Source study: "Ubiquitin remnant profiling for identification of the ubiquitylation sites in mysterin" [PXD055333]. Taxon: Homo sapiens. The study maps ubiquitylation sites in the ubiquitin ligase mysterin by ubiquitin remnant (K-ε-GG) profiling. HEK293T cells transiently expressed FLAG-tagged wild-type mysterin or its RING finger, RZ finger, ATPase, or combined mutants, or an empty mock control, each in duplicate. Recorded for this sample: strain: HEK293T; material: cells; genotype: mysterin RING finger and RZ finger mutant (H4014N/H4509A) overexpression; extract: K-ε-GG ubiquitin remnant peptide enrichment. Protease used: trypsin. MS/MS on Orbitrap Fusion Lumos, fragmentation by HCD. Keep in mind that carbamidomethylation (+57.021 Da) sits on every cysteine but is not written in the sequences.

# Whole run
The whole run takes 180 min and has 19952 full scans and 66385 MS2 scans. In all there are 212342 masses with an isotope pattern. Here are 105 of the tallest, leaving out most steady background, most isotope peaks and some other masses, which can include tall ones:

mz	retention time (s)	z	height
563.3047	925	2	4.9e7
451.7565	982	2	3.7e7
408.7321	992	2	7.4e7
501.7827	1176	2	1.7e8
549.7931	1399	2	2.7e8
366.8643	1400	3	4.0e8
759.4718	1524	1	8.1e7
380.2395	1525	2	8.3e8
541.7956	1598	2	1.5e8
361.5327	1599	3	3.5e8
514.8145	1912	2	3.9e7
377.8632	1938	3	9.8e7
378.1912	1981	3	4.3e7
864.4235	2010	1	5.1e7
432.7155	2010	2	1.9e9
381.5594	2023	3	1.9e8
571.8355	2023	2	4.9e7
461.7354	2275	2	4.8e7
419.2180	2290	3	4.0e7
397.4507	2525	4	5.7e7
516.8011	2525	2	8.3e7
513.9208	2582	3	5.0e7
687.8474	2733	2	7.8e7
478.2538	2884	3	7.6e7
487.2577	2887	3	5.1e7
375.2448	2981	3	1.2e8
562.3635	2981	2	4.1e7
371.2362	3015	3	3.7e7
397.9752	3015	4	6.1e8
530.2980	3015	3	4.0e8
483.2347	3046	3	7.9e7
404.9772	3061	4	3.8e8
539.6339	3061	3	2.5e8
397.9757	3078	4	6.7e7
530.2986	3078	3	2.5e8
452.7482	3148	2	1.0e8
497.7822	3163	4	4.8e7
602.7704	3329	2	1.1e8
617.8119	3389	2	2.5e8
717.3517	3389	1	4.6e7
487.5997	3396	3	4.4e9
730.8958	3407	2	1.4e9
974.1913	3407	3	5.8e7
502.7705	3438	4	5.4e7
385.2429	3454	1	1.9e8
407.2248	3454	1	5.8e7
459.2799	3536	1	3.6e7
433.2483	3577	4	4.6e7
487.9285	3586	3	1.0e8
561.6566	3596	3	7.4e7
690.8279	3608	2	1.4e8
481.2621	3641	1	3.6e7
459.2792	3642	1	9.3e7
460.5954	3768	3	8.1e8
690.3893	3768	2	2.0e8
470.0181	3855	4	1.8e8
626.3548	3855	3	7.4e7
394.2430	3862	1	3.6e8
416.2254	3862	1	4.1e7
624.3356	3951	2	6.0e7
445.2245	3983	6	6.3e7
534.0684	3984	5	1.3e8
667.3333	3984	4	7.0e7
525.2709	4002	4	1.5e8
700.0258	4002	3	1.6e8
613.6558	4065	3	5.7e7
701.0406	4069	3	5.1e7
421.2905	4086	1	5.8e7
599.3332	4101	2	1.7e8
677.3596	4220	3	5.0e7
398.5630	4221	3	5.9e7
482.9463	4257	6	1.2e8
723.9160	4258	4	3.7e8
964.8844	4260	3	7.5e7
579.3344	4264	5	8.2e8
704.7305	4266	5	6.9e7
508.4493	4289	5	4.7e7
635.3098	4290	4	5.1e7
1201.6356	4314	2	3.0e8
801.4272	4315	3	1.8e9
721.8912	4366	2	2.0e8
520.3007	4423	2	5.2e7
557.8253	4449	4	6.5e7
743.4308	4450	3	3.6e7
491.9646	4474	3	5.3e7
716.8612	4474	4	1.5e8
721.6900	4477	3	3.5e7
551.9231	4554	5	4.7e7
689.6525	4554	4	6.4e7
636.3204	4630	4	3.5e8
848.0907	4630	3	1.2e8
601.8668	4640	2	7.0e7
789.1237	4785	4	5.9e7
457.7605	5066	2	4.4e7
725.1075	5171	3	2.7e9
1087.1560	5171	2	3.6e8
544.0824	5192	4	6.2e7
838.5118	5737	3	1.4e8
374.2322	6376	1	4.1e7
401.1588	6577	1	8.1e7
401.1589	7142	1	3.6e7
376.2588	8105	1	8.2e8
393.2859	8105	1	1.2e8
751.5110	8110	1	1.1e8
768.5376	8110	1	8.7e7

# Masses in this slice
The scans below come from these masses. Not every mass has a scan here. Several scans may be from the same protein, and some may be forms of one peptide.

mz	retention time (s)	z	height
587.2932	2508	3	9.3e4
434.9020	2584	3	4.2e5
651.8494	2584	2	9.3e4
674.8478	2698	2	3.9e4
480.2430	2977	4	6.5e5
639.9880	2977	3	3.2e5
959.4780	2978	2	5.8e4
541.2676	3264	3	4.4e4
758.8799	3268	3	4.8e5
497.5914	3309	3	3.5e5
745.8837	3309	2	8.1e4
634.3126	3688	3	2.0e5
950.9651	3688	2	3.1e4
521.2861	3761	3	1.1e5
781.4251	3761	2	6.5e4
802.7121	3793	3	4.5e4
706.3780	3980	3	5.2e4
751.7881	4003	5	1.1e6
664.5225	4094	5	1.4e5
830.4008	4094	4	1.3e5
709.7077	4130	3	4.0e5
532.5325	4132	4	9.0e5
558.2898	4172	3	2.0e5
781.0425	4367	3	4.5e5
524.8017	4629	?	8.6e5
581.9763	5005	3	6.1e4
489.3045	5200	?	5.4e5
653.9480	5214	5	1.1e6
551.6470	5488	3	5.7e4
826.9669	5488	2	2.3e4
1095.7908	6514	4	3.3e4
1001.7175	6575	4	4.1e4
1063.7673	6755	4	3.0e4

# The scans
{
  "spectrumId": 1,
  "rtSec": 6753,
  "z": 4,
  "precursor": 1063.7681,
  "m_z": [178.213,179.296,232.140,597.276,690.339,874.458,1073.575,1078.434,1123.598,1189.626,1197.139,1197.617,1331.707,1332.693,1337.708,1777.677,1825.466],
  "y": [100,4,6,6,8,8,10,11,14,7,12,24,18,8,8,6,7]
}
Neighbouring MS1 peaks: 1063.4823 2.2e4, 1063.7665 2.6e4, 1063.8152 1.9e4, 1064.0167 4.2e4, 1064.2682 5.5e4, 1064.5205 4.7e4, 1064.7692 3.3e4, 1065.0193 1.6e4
Peak annotations:
232.140,y2
690.339,y6
874.458,y8
1078.434,b9
1123.598,y20²⁺
1197.139,y21²⁺
1331.707,y11
1337.708,y24²⁺
Likeliest peptide: TTDEELEEMLESGNPAIFTSGIIDSQISK[GG]QALSEIEGR
Estimated confidence: 60%
From: Syntaxin-3 (STX3, Q13277), if the peptide is right

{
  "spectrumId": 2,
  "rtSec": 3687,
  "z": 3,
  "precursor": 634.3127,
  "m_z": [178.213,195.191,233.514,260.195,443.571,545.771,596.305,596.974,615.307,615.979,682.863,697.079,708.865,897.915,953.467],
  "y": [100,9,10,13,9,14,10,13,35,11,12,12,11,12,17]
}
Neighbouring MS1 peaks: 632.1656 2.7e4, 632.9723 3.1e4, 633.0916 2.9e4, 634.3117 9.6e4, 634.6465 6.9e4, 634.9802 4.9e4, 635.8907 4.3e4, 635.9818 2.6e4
Peak annotations:
260.195,y2
545.771,y9²⁺
708.865,y12²⁺
953.467,y8
Likeliest peptide: [Gln->pyro-Glu]-QMK[GG]NIVHNYSEAEIK
Estimated confidence: 90%
From: Epsin-1 (EPN1, Q9Y6I3)

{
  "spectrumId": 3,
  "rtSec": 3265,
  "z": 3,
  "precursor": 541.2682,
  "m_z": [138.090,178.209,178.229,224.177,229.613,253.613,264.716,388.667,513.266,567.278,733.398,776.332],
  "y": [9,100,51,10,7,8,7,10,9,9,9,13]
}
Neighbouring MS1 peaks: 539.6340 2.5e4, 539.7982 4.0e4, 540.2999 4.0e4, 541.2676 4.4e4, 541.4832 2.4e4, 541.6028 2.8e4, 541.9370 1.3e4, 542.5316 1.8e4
Peak annotations:
388.667,y6²⁺
733.398,b5
776.332,y6
Likeliest peptide: K[GG]ETLFIPCENEK
Estimated confidence: 60%
From: Peptide-N(4)-(N-acetyl-beta-glucosaminyl)asparagine amidase (NGLY1, Q96IV0), if the peptide is right

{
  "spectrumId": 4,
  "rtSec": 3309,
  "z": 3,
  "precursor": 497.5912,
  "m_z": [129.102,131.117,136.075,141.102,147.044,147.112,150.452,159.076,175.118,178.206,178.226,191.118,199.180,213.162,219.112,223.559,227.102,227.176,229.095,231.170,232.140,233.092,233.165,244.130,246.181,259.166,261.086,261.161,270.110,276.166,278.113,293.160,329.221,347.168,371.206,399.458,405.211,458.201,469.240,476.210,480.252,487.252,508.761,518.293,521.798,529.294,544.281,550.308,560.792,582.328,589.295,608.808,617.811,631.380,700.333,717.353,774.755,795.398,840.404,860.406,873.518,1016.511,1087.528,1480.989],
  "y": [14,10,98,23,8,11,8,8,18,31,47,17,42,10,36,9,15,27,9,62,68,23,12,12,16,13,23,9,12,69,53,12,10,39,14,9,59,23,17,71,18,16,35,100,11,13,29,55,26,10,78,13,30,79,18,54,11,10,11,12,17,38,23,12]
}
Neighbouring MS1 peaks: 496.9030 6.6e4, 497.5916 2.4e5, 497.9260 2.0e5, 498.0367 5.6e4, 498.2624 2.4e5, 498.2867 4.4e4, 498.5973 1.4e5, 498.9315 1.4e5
Peak annotations:
136.075,Y immonium
175.118,y1
261.086,b2-NH3
276.166,y2
278.113,b2
405.211,y3
469.240,PEK[GG] internal
518.293,y4
550.308,y8²⁺
582.328,PEK[GG]L internal
631.380,y5
860.406,b6
873.518,y6
Likeliest peptide: YNNPEK[GG]LLETR
Estimated confidence: 99%
From: Peptide-N(4)-(N-acetyl-beta-glucosaminyl)asparagine amidase (NGLY1, Q96IV0)

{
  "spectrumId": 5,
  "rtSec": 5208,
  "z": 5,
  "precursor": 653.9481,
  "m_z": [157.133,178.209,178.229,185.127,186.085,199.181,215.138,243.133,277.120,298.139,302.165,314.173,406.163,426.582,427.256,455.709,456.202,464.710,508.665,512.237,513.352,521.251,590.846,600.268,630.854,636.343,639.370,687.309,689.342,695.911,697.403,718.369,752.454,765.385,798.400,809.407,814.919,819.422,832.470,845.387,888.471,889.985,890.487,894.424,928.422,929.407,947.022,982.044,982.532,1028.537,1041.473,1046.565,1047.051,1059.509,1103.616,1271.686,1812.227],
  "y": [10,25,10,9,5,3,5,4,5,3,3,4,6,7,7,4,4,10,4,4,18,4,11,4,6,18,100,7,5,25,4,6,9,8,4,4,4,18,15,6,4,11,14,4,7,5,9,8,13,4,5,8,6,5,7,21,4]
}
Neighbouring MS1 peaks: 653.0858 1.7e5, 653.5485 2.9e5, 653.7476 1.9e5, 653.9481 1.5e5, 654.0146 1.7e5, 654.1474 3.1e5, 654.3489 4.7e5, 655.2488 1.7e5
Peak annotations: nothing assigned
Likeliest peptide: none found

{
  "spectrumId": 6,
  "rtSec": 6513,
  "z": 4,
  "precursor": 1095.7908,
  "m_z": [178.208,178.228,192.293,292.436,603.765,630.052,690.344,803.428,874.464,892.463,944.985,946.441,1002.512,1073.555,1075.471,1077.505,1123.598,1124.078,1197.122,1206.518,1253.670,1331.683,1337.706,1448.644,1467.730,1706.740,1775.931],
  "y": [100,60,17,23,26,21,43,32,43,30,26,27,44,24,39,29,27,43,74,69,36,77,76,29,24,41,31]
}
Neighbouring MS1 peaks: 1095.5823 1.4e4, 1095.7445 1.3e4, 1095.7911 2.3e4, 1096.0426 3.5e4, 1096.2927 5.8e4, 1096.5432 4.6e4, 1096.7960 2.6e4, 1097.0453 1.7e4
Peak annotations:
603.765,b10²⁺
690.344,y6
803.428,y7
874.464,y8
946.441,b8
1002.512,y9
1075.471,b9
1123.598,y20²⁺
1197.122,y21²⁺
1206.518,b10
1253.670,y22²⁺
1331.683,y11
1337.706,y24²⁺
1448.644,b12
1706.740,b15
Likeliest peptide: KTTDEELEEMLESGNPAIFTSGIIDSQISK[GG]QALSEIEGR
Estimated confidence: 90%
From: Syntaxin-3 (STX3, Q13277)

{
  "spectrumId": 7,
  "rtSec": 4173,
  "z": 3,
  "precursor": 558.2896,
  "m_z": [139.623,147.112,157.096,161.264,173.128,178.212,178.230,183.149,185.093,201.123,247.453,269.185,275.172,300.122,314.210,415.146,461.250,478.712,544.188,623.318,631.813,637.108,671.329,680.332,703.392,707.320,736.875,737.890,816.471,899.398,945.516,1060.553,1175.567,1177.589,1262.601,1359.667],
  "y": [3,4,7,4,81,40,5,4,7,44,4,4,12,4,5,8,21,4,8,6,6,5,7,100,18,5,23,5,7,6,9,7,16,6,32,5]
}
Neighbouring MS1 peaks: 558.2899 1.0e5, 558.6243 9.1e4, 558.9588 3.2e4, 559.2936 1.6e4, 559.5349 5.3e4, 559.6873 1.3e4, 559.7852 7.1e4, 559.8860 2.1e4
Peak annotations:
147.112,y1
157.096,PS-CO internal
173.128,a2
185.093,PS internal
201.123,b2
275.172,y3
300.122,PSD internal
314.210,b3
415.146,PSDD internal
461.250,y4
544.188,PSDDE internal
631.813,y10²⁺
671.329,y11-H2O²⁺
680.332,y11²⁺
703.392,y5
736.875,y12²⁺
816.471,y6
945.516,y7
1060.553,y8
1175.567,y9
1262.601,y10
1359.667,y11
Likeliest peptide: SLLPSDDELK[GG]WGAK
Estimated confidence: 99%
From: Peptide-N(4)-(N-acetyl-beta-glucosaminyl)asparagine amidase (NGLY1, Q96IV0)

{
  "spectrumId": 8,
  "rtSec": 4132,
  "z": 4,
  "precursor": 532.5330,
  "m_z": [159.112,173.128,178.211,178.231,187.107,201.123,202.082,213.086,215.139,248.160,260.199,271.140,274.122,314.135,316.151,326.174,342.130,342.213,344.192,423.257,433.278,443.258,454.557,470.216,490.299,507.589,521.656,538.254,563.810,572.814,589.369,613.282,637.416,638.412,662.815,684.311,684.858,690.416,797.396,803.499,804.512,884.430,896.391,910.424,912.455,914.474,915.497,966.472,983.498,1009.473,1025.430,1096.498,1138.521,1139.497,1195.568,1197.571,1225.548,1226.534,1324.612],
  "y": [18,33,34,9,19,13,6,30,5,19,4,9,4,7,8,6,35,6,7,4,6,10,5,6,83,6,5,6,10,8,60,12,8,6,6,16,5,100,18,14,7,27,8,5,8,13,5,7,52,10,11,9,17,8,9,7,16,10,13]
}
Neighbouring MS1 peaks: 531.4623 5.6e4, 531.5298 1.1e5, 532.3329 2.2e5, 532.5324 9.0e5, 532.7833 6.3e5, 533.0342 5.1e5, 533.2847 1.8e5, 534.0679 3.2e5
Peak annotations:
159.112,a2
173.128,SL-CO internal
187.107,b2
201.123,SL internal
213.086,PD internal
215.139,LT internal
248.160,y2
316.151,SLD internal
342.130,PDE internal
342.213,VK[GG] internal
344.192,K[GG]T internal
470.216,NHFA internal
490.299,y3
563.810,y9-H2O²⁺
572.814,y9²⁺
589.369,y4
662.815,b12²⁺
690.416,y5
803.499,y6
912.455,b8
914.474,y15²⁺
966.472,b9-NH3
983.498,b9
1195.568,b11
1324.612,b12
Likeliest peptide: VSLDVNHFAPDELTVK[GG]TK
Estimated confidence: 99%
From: Heat shock protein beta-1 (HSPB1, P04792)

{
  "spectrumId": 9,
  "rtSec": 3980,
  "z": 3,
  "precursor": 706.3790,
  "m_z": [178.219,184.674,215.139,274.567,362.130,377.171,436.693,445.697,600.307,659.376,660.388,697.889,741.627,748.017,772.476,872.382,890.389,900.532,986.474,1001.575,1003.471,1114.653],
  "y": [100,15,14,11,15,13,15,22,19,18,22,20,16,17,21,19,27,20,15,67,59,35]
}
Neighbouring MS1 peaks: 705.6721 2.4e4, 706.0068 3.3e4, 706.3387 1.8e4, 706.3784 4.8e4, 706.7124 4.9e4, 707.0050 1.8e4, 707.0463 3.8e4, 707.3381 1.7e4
Peak annotations:
215.139,TI internal
436.693,b8-H2O²⁺
445.697,b8²⁺
600.307,b11-H2O²⁺
659.376,y4
772.476,y5
872.382,b8-H2O
890.389,b8
900.532,y6
1001.575,y7
1003.471,b9
1114.653,y8
Likeliest peptide: SRDEETATIITQLK[GG]LER
Estimated confidence: 90%
From: Centrosomal protein of 128 kDa (CEP128, Q6ZU80)

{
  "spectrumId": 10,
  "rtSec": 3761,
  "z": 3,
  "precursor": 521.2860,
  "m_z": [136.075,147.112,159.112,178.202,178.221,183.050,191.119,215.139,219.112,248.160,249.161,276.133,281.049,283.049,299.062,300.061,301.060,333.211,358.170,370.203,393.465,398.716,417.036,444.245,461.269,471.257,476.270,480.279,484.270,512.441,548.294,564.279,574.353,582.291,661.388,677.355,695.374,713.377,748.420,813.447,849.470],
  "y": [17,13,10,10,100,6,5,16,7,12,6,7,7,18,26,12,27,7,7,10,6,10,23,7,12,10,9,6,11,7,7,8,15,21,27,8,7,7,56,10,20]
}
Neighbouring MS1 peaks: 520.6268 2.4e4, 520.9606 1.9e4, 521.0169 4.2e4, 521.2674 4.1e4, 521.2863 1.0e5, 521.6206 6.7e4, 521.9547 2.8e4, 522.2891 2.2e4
Peak annotations:
147.112,y1
215.139,a2
333.211,y3
398.716,b6-H2O²⁺
444.245,y4-NH3
461.269,y4
471.257,LK[GG]D internal
574.353,y5
582.291,b4-H2O
661.388,y6
695.374,b5-H2O
713.377,b5
748.420,y7
849.470,y8
Likeliest peptide: ELK[GG]DLTSSLQSVK
Estimated confidence: 99%
From: Centrosomal protein of 128 kDa (CEP128, Q6ZU80)

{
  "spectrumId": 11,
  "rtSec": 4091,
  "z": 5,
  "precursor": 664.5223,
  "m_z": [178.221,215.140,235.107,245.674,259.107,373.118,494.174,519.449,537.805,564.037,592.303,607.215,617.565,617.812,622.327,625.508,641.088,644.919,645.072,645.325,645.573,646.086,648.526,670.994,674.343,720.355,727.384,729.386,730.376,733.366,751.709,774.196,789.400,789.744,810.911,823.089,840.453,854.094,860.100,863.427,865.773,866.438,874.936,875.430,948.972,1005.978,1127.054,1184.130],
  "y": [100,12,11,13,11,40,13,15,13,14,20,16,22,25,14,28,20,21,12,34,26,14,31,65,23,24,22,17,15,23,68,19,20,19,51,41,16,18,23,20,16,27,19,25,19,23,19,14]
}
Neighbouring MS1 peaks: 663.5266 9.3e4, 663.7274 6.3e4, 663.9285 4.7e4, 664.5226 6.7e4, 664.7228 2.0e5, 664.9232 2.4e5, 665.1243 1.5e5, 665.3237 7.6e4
Peak annotations:
373.118,b3-H2O
607.215,b5-H2O
622.327,y11²⁺
670.994,y17³⁺
729.386,y13²⁺
751.709,y18³⁺
789.400,y19³⁺
810.911,y14²⁺
823.089,y20³⁺
865.773,y21³⁺
866.438,y15-NH3²⁺
874.936,y15²⁺
875.430,y15²⁺ isotope
1005.978,y17²⁺
1127.054,y18²⁺
Likeliest peptide: ENM[Oxidation]YAVQTLK[GG]DFQYVDRDGKDQGVNVR
Estimated confidence: 90%
From: Epsin-1 (EPN1, Q9Y6I3)

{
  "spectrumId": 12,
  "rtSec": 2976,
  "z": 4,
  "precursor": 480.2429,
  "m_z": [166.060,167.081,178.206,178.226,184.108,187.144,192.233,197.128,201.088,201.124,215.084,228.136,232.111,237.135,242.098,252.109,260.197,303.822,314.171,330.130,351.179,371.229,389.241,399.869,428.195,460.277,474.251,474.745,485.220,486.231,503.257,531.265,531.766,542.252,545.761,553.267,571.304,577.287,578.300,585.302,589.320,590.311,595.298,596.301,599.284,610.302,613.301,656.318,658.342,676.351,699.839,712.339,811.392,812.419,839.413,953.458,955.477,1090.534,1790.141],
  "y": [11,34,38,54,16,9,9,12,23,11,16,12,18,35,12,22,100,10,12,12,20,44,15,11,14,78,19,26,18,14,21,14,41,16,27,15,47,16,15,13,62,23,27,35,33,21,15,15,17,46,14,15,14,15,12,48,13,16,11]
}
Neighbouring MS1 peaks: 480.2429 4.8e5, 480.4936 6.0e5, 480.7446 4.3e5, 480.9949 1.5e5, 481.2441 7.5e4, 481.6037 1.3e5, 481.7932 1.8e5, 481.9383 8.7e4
Compared with scan 2, this peptide measures about 17.03 Da heavier. The peaks in common include scan 2's y2, y8 and y9²⁺.
Peak annotations:
201.088,EA internal
228.136,NI internal
232.111,a2
237.135,VH internal
242.098,b2-H2O
252.109,HN internal
260.197,y2
314.171,AEI internal
330.130,EAE internal
351.179,VHN internal
371.229,y3-H2O
389.241,y3
460.277,y4
474.251,a3
474.745,b7-NH3²⁺
485.220,b3-NH3
531.265,b8-H2O²⁺
531.766,b8-NH3²⁺
545.761,y9²⁺
571.304,y5-H2O
589.320,y5
595.298,y10²⁺
613.301,b9-NH3²⁺
656.318,b10-H2O²⁺
658.342,y6-H2O
676.351,y6
712.339,b5-NH3
839.413,y7
953.458,y8
Likeliest peptide: QMK[GG]NIVHNYSEAEIK
Estimated confidence: 99%
From: Epsin-1 (EPN1, Q9Y6I3)

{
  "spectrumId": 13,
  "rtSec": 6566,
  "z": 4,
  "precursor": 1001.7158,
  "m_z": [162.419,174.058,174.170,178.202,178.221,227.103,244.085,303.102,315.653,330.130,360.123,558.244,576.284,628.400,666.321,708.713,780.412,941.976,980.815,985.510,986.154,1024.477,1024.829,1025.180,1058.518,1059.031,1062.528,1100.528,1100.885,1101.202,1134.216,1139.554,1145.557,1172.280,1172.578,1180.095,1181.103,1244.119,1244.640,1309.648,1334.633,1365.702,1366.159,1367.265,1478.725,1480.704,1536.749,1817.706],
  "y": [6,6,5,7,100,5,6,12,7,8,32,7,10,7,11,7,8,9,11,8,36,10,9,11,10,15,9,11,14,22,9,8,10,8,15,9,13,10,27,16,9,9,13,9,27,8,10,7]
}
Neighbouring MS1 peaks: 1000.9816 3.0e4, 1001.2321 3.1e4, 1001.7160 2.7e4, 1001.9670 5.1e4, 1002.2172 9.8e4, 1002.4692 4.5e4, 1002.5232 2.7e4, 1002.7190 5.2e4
Peak annotations:
174.058,b1
303.102,b2
330.130,DVD internal
360.123,b3
666.321,y5
986.154,y24³⁺
1058.518,y18²⁺
1100.528,y27³⁺
1365.702,y22²⁺
1478.725,y24²⁺
Likeliest peptide: [Acetyl]-MEGMDVDLDPELMQK[GG]FSCLGTTDKDVLISEFQR
Estimated confidence: 60%
Next best: [Acetyl]-MEGMDVDLDPELMQKFSCLGTTDK[GG]DVLISEFQR - 30%
From: Protein ILRUN (ILRUN, Q9H6K1)

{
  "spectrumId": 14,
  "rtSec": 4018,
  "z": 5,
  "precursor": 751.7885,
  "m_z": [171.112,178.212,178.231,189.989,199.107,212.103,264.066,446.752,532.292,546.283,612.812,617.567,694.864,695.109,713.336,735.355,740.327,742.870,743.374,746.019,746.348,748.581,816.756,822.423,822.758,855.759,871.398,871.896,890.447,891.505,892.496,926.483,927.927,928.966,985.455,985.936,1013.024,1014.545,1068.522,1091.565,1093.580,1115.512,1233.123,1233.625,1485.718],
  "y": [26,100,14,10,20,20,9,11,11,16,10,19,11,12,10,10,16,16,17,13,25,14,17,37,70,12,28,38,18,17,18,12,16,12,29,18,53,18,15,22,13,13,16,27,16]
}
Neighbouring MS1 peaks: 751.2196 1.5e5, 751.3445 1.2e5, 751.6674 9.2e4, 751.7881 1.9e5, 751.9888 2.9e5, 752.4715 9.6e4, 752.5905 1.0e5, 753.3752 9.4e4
Peak annotations: nothing assigned
Likeliest peptide: no reliable match

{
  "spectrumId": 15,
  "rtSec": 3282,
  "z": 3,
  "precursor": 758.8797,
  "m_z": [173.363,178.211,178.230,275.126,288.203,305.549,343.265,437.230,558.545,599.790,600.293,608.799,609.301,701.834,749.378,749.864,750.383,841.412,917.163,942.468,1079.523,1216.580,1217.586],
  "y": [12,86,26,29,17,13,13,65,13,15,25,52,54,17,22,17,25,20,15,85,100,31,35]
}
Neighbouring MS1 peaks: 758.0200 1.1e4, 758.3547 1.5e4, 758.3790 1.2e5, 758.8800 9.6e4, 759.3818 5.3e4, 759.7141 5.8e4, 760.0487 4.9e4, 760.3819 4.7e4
Peak annotations: nothing assigned
Likeliest peptide: unassigned

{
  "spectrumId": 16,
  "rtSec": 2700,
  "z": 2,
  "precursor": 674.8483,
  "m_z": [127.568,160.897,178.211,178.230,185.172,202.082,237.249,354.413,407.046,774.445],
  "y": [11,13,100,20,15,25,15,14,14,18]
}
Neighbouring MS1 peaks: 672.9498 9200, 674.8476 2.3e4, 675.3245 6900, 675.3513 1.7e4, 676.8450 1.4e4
Peak annotations:
202.082,b2
774.445,y6
Likeliest peptide: SNEMITNLGK[GG]K
Estimated confidence: 55%
Next best: SNEMITNLGKK[GG] - 5%
From: tRNA (guanine(27)-N(2))-dimethyltransferase (TRMT1L, Q7Z2T5), if the peptide is right

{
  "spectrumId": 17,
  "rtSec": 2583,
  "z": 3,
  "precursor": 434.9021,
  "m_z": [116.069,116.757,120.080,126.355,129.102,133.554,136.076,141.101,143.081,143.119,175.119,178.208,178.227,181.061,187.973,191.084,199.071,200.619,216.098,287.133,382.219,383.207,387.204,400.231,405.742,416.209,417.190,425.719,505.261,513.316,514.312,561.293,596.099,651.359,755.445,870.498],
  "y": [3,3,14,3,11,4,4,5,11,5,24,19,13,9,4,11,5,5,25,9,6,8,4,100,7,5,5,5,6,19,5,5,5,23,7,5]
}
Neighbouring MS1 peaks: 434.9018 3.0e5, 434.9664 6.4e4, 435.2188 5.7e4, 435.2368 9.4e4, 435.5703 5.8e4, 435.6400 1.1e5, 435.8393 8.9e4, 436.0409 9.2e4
Peak annotations:
120.080,F immonium
175.119,y1
199.071,b2-NH3
200.619,y3²⁺
216.098,b2
287.133,b3
382.219,y3-H2O
383.207,y3-NH3
400.231,y3
513.316,y4
755.445,y5
Likeliest peptide: SQAFNK[GG]LPQR
Estimated confidence: 99%
From: UbiA prenyltransferase domain-containing protein 1 (UBIAD1, Q9Y5Z9)

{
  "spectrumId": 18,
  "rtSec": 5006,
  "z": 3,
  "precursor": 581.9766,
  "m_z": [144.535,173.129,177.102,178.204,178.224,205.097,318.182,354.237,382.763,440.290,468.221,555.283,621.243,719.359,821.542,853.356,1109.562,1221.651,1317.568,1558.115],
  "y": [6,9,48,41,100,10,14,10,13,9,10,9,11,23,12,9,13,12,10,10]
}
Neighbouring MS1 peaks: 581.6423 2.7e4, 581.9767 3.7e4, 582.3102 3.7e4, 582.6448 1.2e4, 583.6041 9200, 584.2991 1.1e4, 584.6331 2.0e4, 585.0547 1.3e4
Peak annotations: nothing assigned
Likeliest peptide: not identified

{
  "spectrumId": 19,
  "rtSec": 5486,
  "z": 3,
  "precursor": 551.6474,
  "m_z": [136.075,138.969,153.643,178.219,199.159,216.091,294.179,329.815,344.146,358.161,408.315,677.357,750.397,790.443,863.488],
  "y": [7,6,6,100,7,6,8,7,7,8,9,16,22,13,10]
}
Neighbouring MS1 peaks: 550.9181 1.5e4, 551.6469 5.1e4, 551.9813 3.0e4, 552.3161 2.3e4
Peak annotations:
136.075,Y immonium
294.179,y2
344.146,DEV internal
358.161,LDE internal
677.357,b5
750.397,y6
790.443,b6
863.488,y7
Likeliest peptide: K[GG]ALYSILDEVIFK
Estimated confidence: 90%
From: IQ calmodulin-binding motif-containing protein 1 (IQCB1, Q15051)

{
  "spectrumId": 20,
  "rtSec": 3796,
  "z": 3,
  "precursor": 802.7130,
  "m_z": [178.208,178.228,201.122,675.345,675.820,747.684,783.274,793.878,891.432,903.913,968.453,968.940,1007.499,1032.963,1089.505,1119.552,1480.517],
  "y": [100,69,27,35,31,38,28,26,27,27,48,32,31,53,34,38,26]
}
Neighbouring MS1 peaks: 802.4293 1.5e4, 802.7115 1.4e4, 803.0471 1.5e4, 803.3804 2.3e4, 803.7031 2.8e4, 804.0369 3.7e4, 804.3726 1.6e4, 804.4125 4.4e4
Peak annotations:
201.122,a2
675.345,y6
903.913,y14²⁺
968.453,y15²⁺
1032.963,y16²⁺
1089.505,y17²⁺
Likeliest peptide: DLLEETQRK[GG]DEEMGSLQDR
Estimated confidence: 90%
From: Centrosomal protein of 128 kDa (CEP128, Q6ZU80)

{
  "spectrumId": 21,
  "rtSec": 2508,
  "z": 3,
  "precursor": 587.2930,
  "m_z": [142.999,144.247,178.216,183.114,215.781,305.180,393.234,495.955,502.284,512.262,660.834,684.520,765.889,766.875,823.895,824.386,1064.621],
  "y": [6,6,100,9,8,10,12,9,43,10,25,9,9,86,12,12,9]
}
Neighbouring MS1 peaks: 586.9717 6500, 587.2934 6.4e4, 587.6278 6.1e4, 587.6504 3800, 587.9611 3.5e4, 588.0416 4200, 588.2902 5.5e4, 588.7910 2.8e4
Peak annotations:
305.180,y3
660.834,y10²⁺
766.875,y12²⁺
823.895,y13²⁺
Likeliest peptide: INPDEREEMK[GG]VSAK
Estimated confidence: 80%
Next best: INPDEREEMKVSAK[GG] - 10%
From: Glutamate--cysteine ligase regulatory subunit (GCLM, P48507)

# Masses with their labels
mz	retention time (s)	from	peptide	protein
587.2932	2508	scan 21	INPDEREEMK[GG]VSAK (site uncertain)	GCLM
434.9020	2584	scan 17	SQAFNK[GG]LPQR	UBIAD1
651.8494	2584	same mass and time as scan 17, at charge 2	SQAFNK[GG]LPQR	UBIAD1
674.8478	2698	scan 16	SNEMITNLGK[GG]K (uncertain)	TRMT1L, if the peptide is right
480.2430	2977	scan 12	QMK[GG]NIVHNYSEAEIK	EPN1
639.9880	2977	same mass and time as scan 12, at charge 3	QMK[GG]NIVHNYSEAEIK	EPN1
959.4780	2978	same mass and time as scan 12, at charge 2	QMK[GG]NIVHNYSEAEIK	EPN1
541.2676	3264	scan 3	K[GG]ETLFIPCENEK (uncertain)	NGLY1, if the peptide is right
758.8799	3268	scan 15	unlabelled	-
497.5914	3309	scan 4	YNNPEK[GG]LLETR	NGLY1
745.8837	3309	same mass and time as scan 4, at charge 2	YNNPEK[GG]LLETR	NGLY1
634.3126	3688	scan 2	[Gln->pyro-Glu]-QMK[GG]NIVHNYSEAEIK	EPN1
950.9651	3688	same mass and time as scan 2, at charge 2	[Gln->pyro-Glu]-QMK[GG]NIVHNYSEAEIK	EPN1
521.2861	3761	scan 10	ELK[GG]DLTSSLQSVK	CEP128
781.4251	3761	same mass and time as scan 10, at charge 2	ELK[GG]DLTSSLQSVK	CEP128
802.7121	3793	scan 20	DLLEETQRK[GG]DEEMGSLQDR	CEP128
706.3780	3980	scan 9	SRDEETATIITQLK[GG]LER	CEP128
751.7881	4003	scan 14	unlabelled	-
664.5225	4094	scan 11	ENM[Oxidation]YAVQTLK[GG]DFQYVDRDGKDQGVNVR	EPN1
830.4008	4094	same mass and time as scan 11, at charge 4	ENM[Oxidation]YAVQTLK[GG]DFQYVDRDGKDQGVNVR	EPN1
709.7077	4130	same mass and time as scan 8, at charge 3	VSLDVNHFAPDELTVK[GG]TK	HSPB1
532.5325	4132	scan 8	VSLDVNHFAPDELTVK[GG]TK	HSPB1
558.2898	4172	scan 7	SLLPSDDELK[GG]WGAK	NGLY1
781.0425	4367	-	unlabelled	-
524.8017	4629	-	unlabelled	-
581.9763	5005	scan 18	unlabelled	-
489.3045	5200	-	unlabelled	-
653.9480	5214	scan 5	unlabelled	-
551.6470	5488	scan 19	K[GG]ALYSILDEVIFK	IQCB1
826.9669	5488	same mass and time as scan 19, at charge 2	K[GG]ALYSILDEVIFK	IQCB1
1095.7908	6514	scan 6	KTTDEELEEMLESGNPAIFTSGIIDSQISK[GG]QALSEIEGR	STX3
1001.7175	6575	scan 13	[Acetyl]-MEGMDVDLDPELMQK[GG]FSCLGTTDKDVLISEFQR (site uncertain)	ILRUN
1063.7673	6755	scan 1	TTDEELEEMLESGNPAIFTSGIIDSQISK[GG]QALSEIEGR (uncertain)	STX3, if the peptide is right

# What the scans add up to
- Scans 2, 11 and 12: 2 peptides of Epsin-1 (EPN1, Q9Y6I3). These scans cover residues 9-23 and 98-124 of its 576 residues.
- Scans 4 and 7: 2 peptides of Peptide-N(4)-(N-acetyl-beta-glucosaminyl)asparagine amidase (NGLY1, Q96IV0). These scans cover residues 263-276 and 295-305 of its 654 residues. Scan 3 may belong here too.
- Scans 9, 10 and 20: 3 peptides of Centrosomal protein of 128 kDa (CEP128, Q6ZU80). These scans cover residues 674-690, 696-708 and 936-954 of its 1094 residues.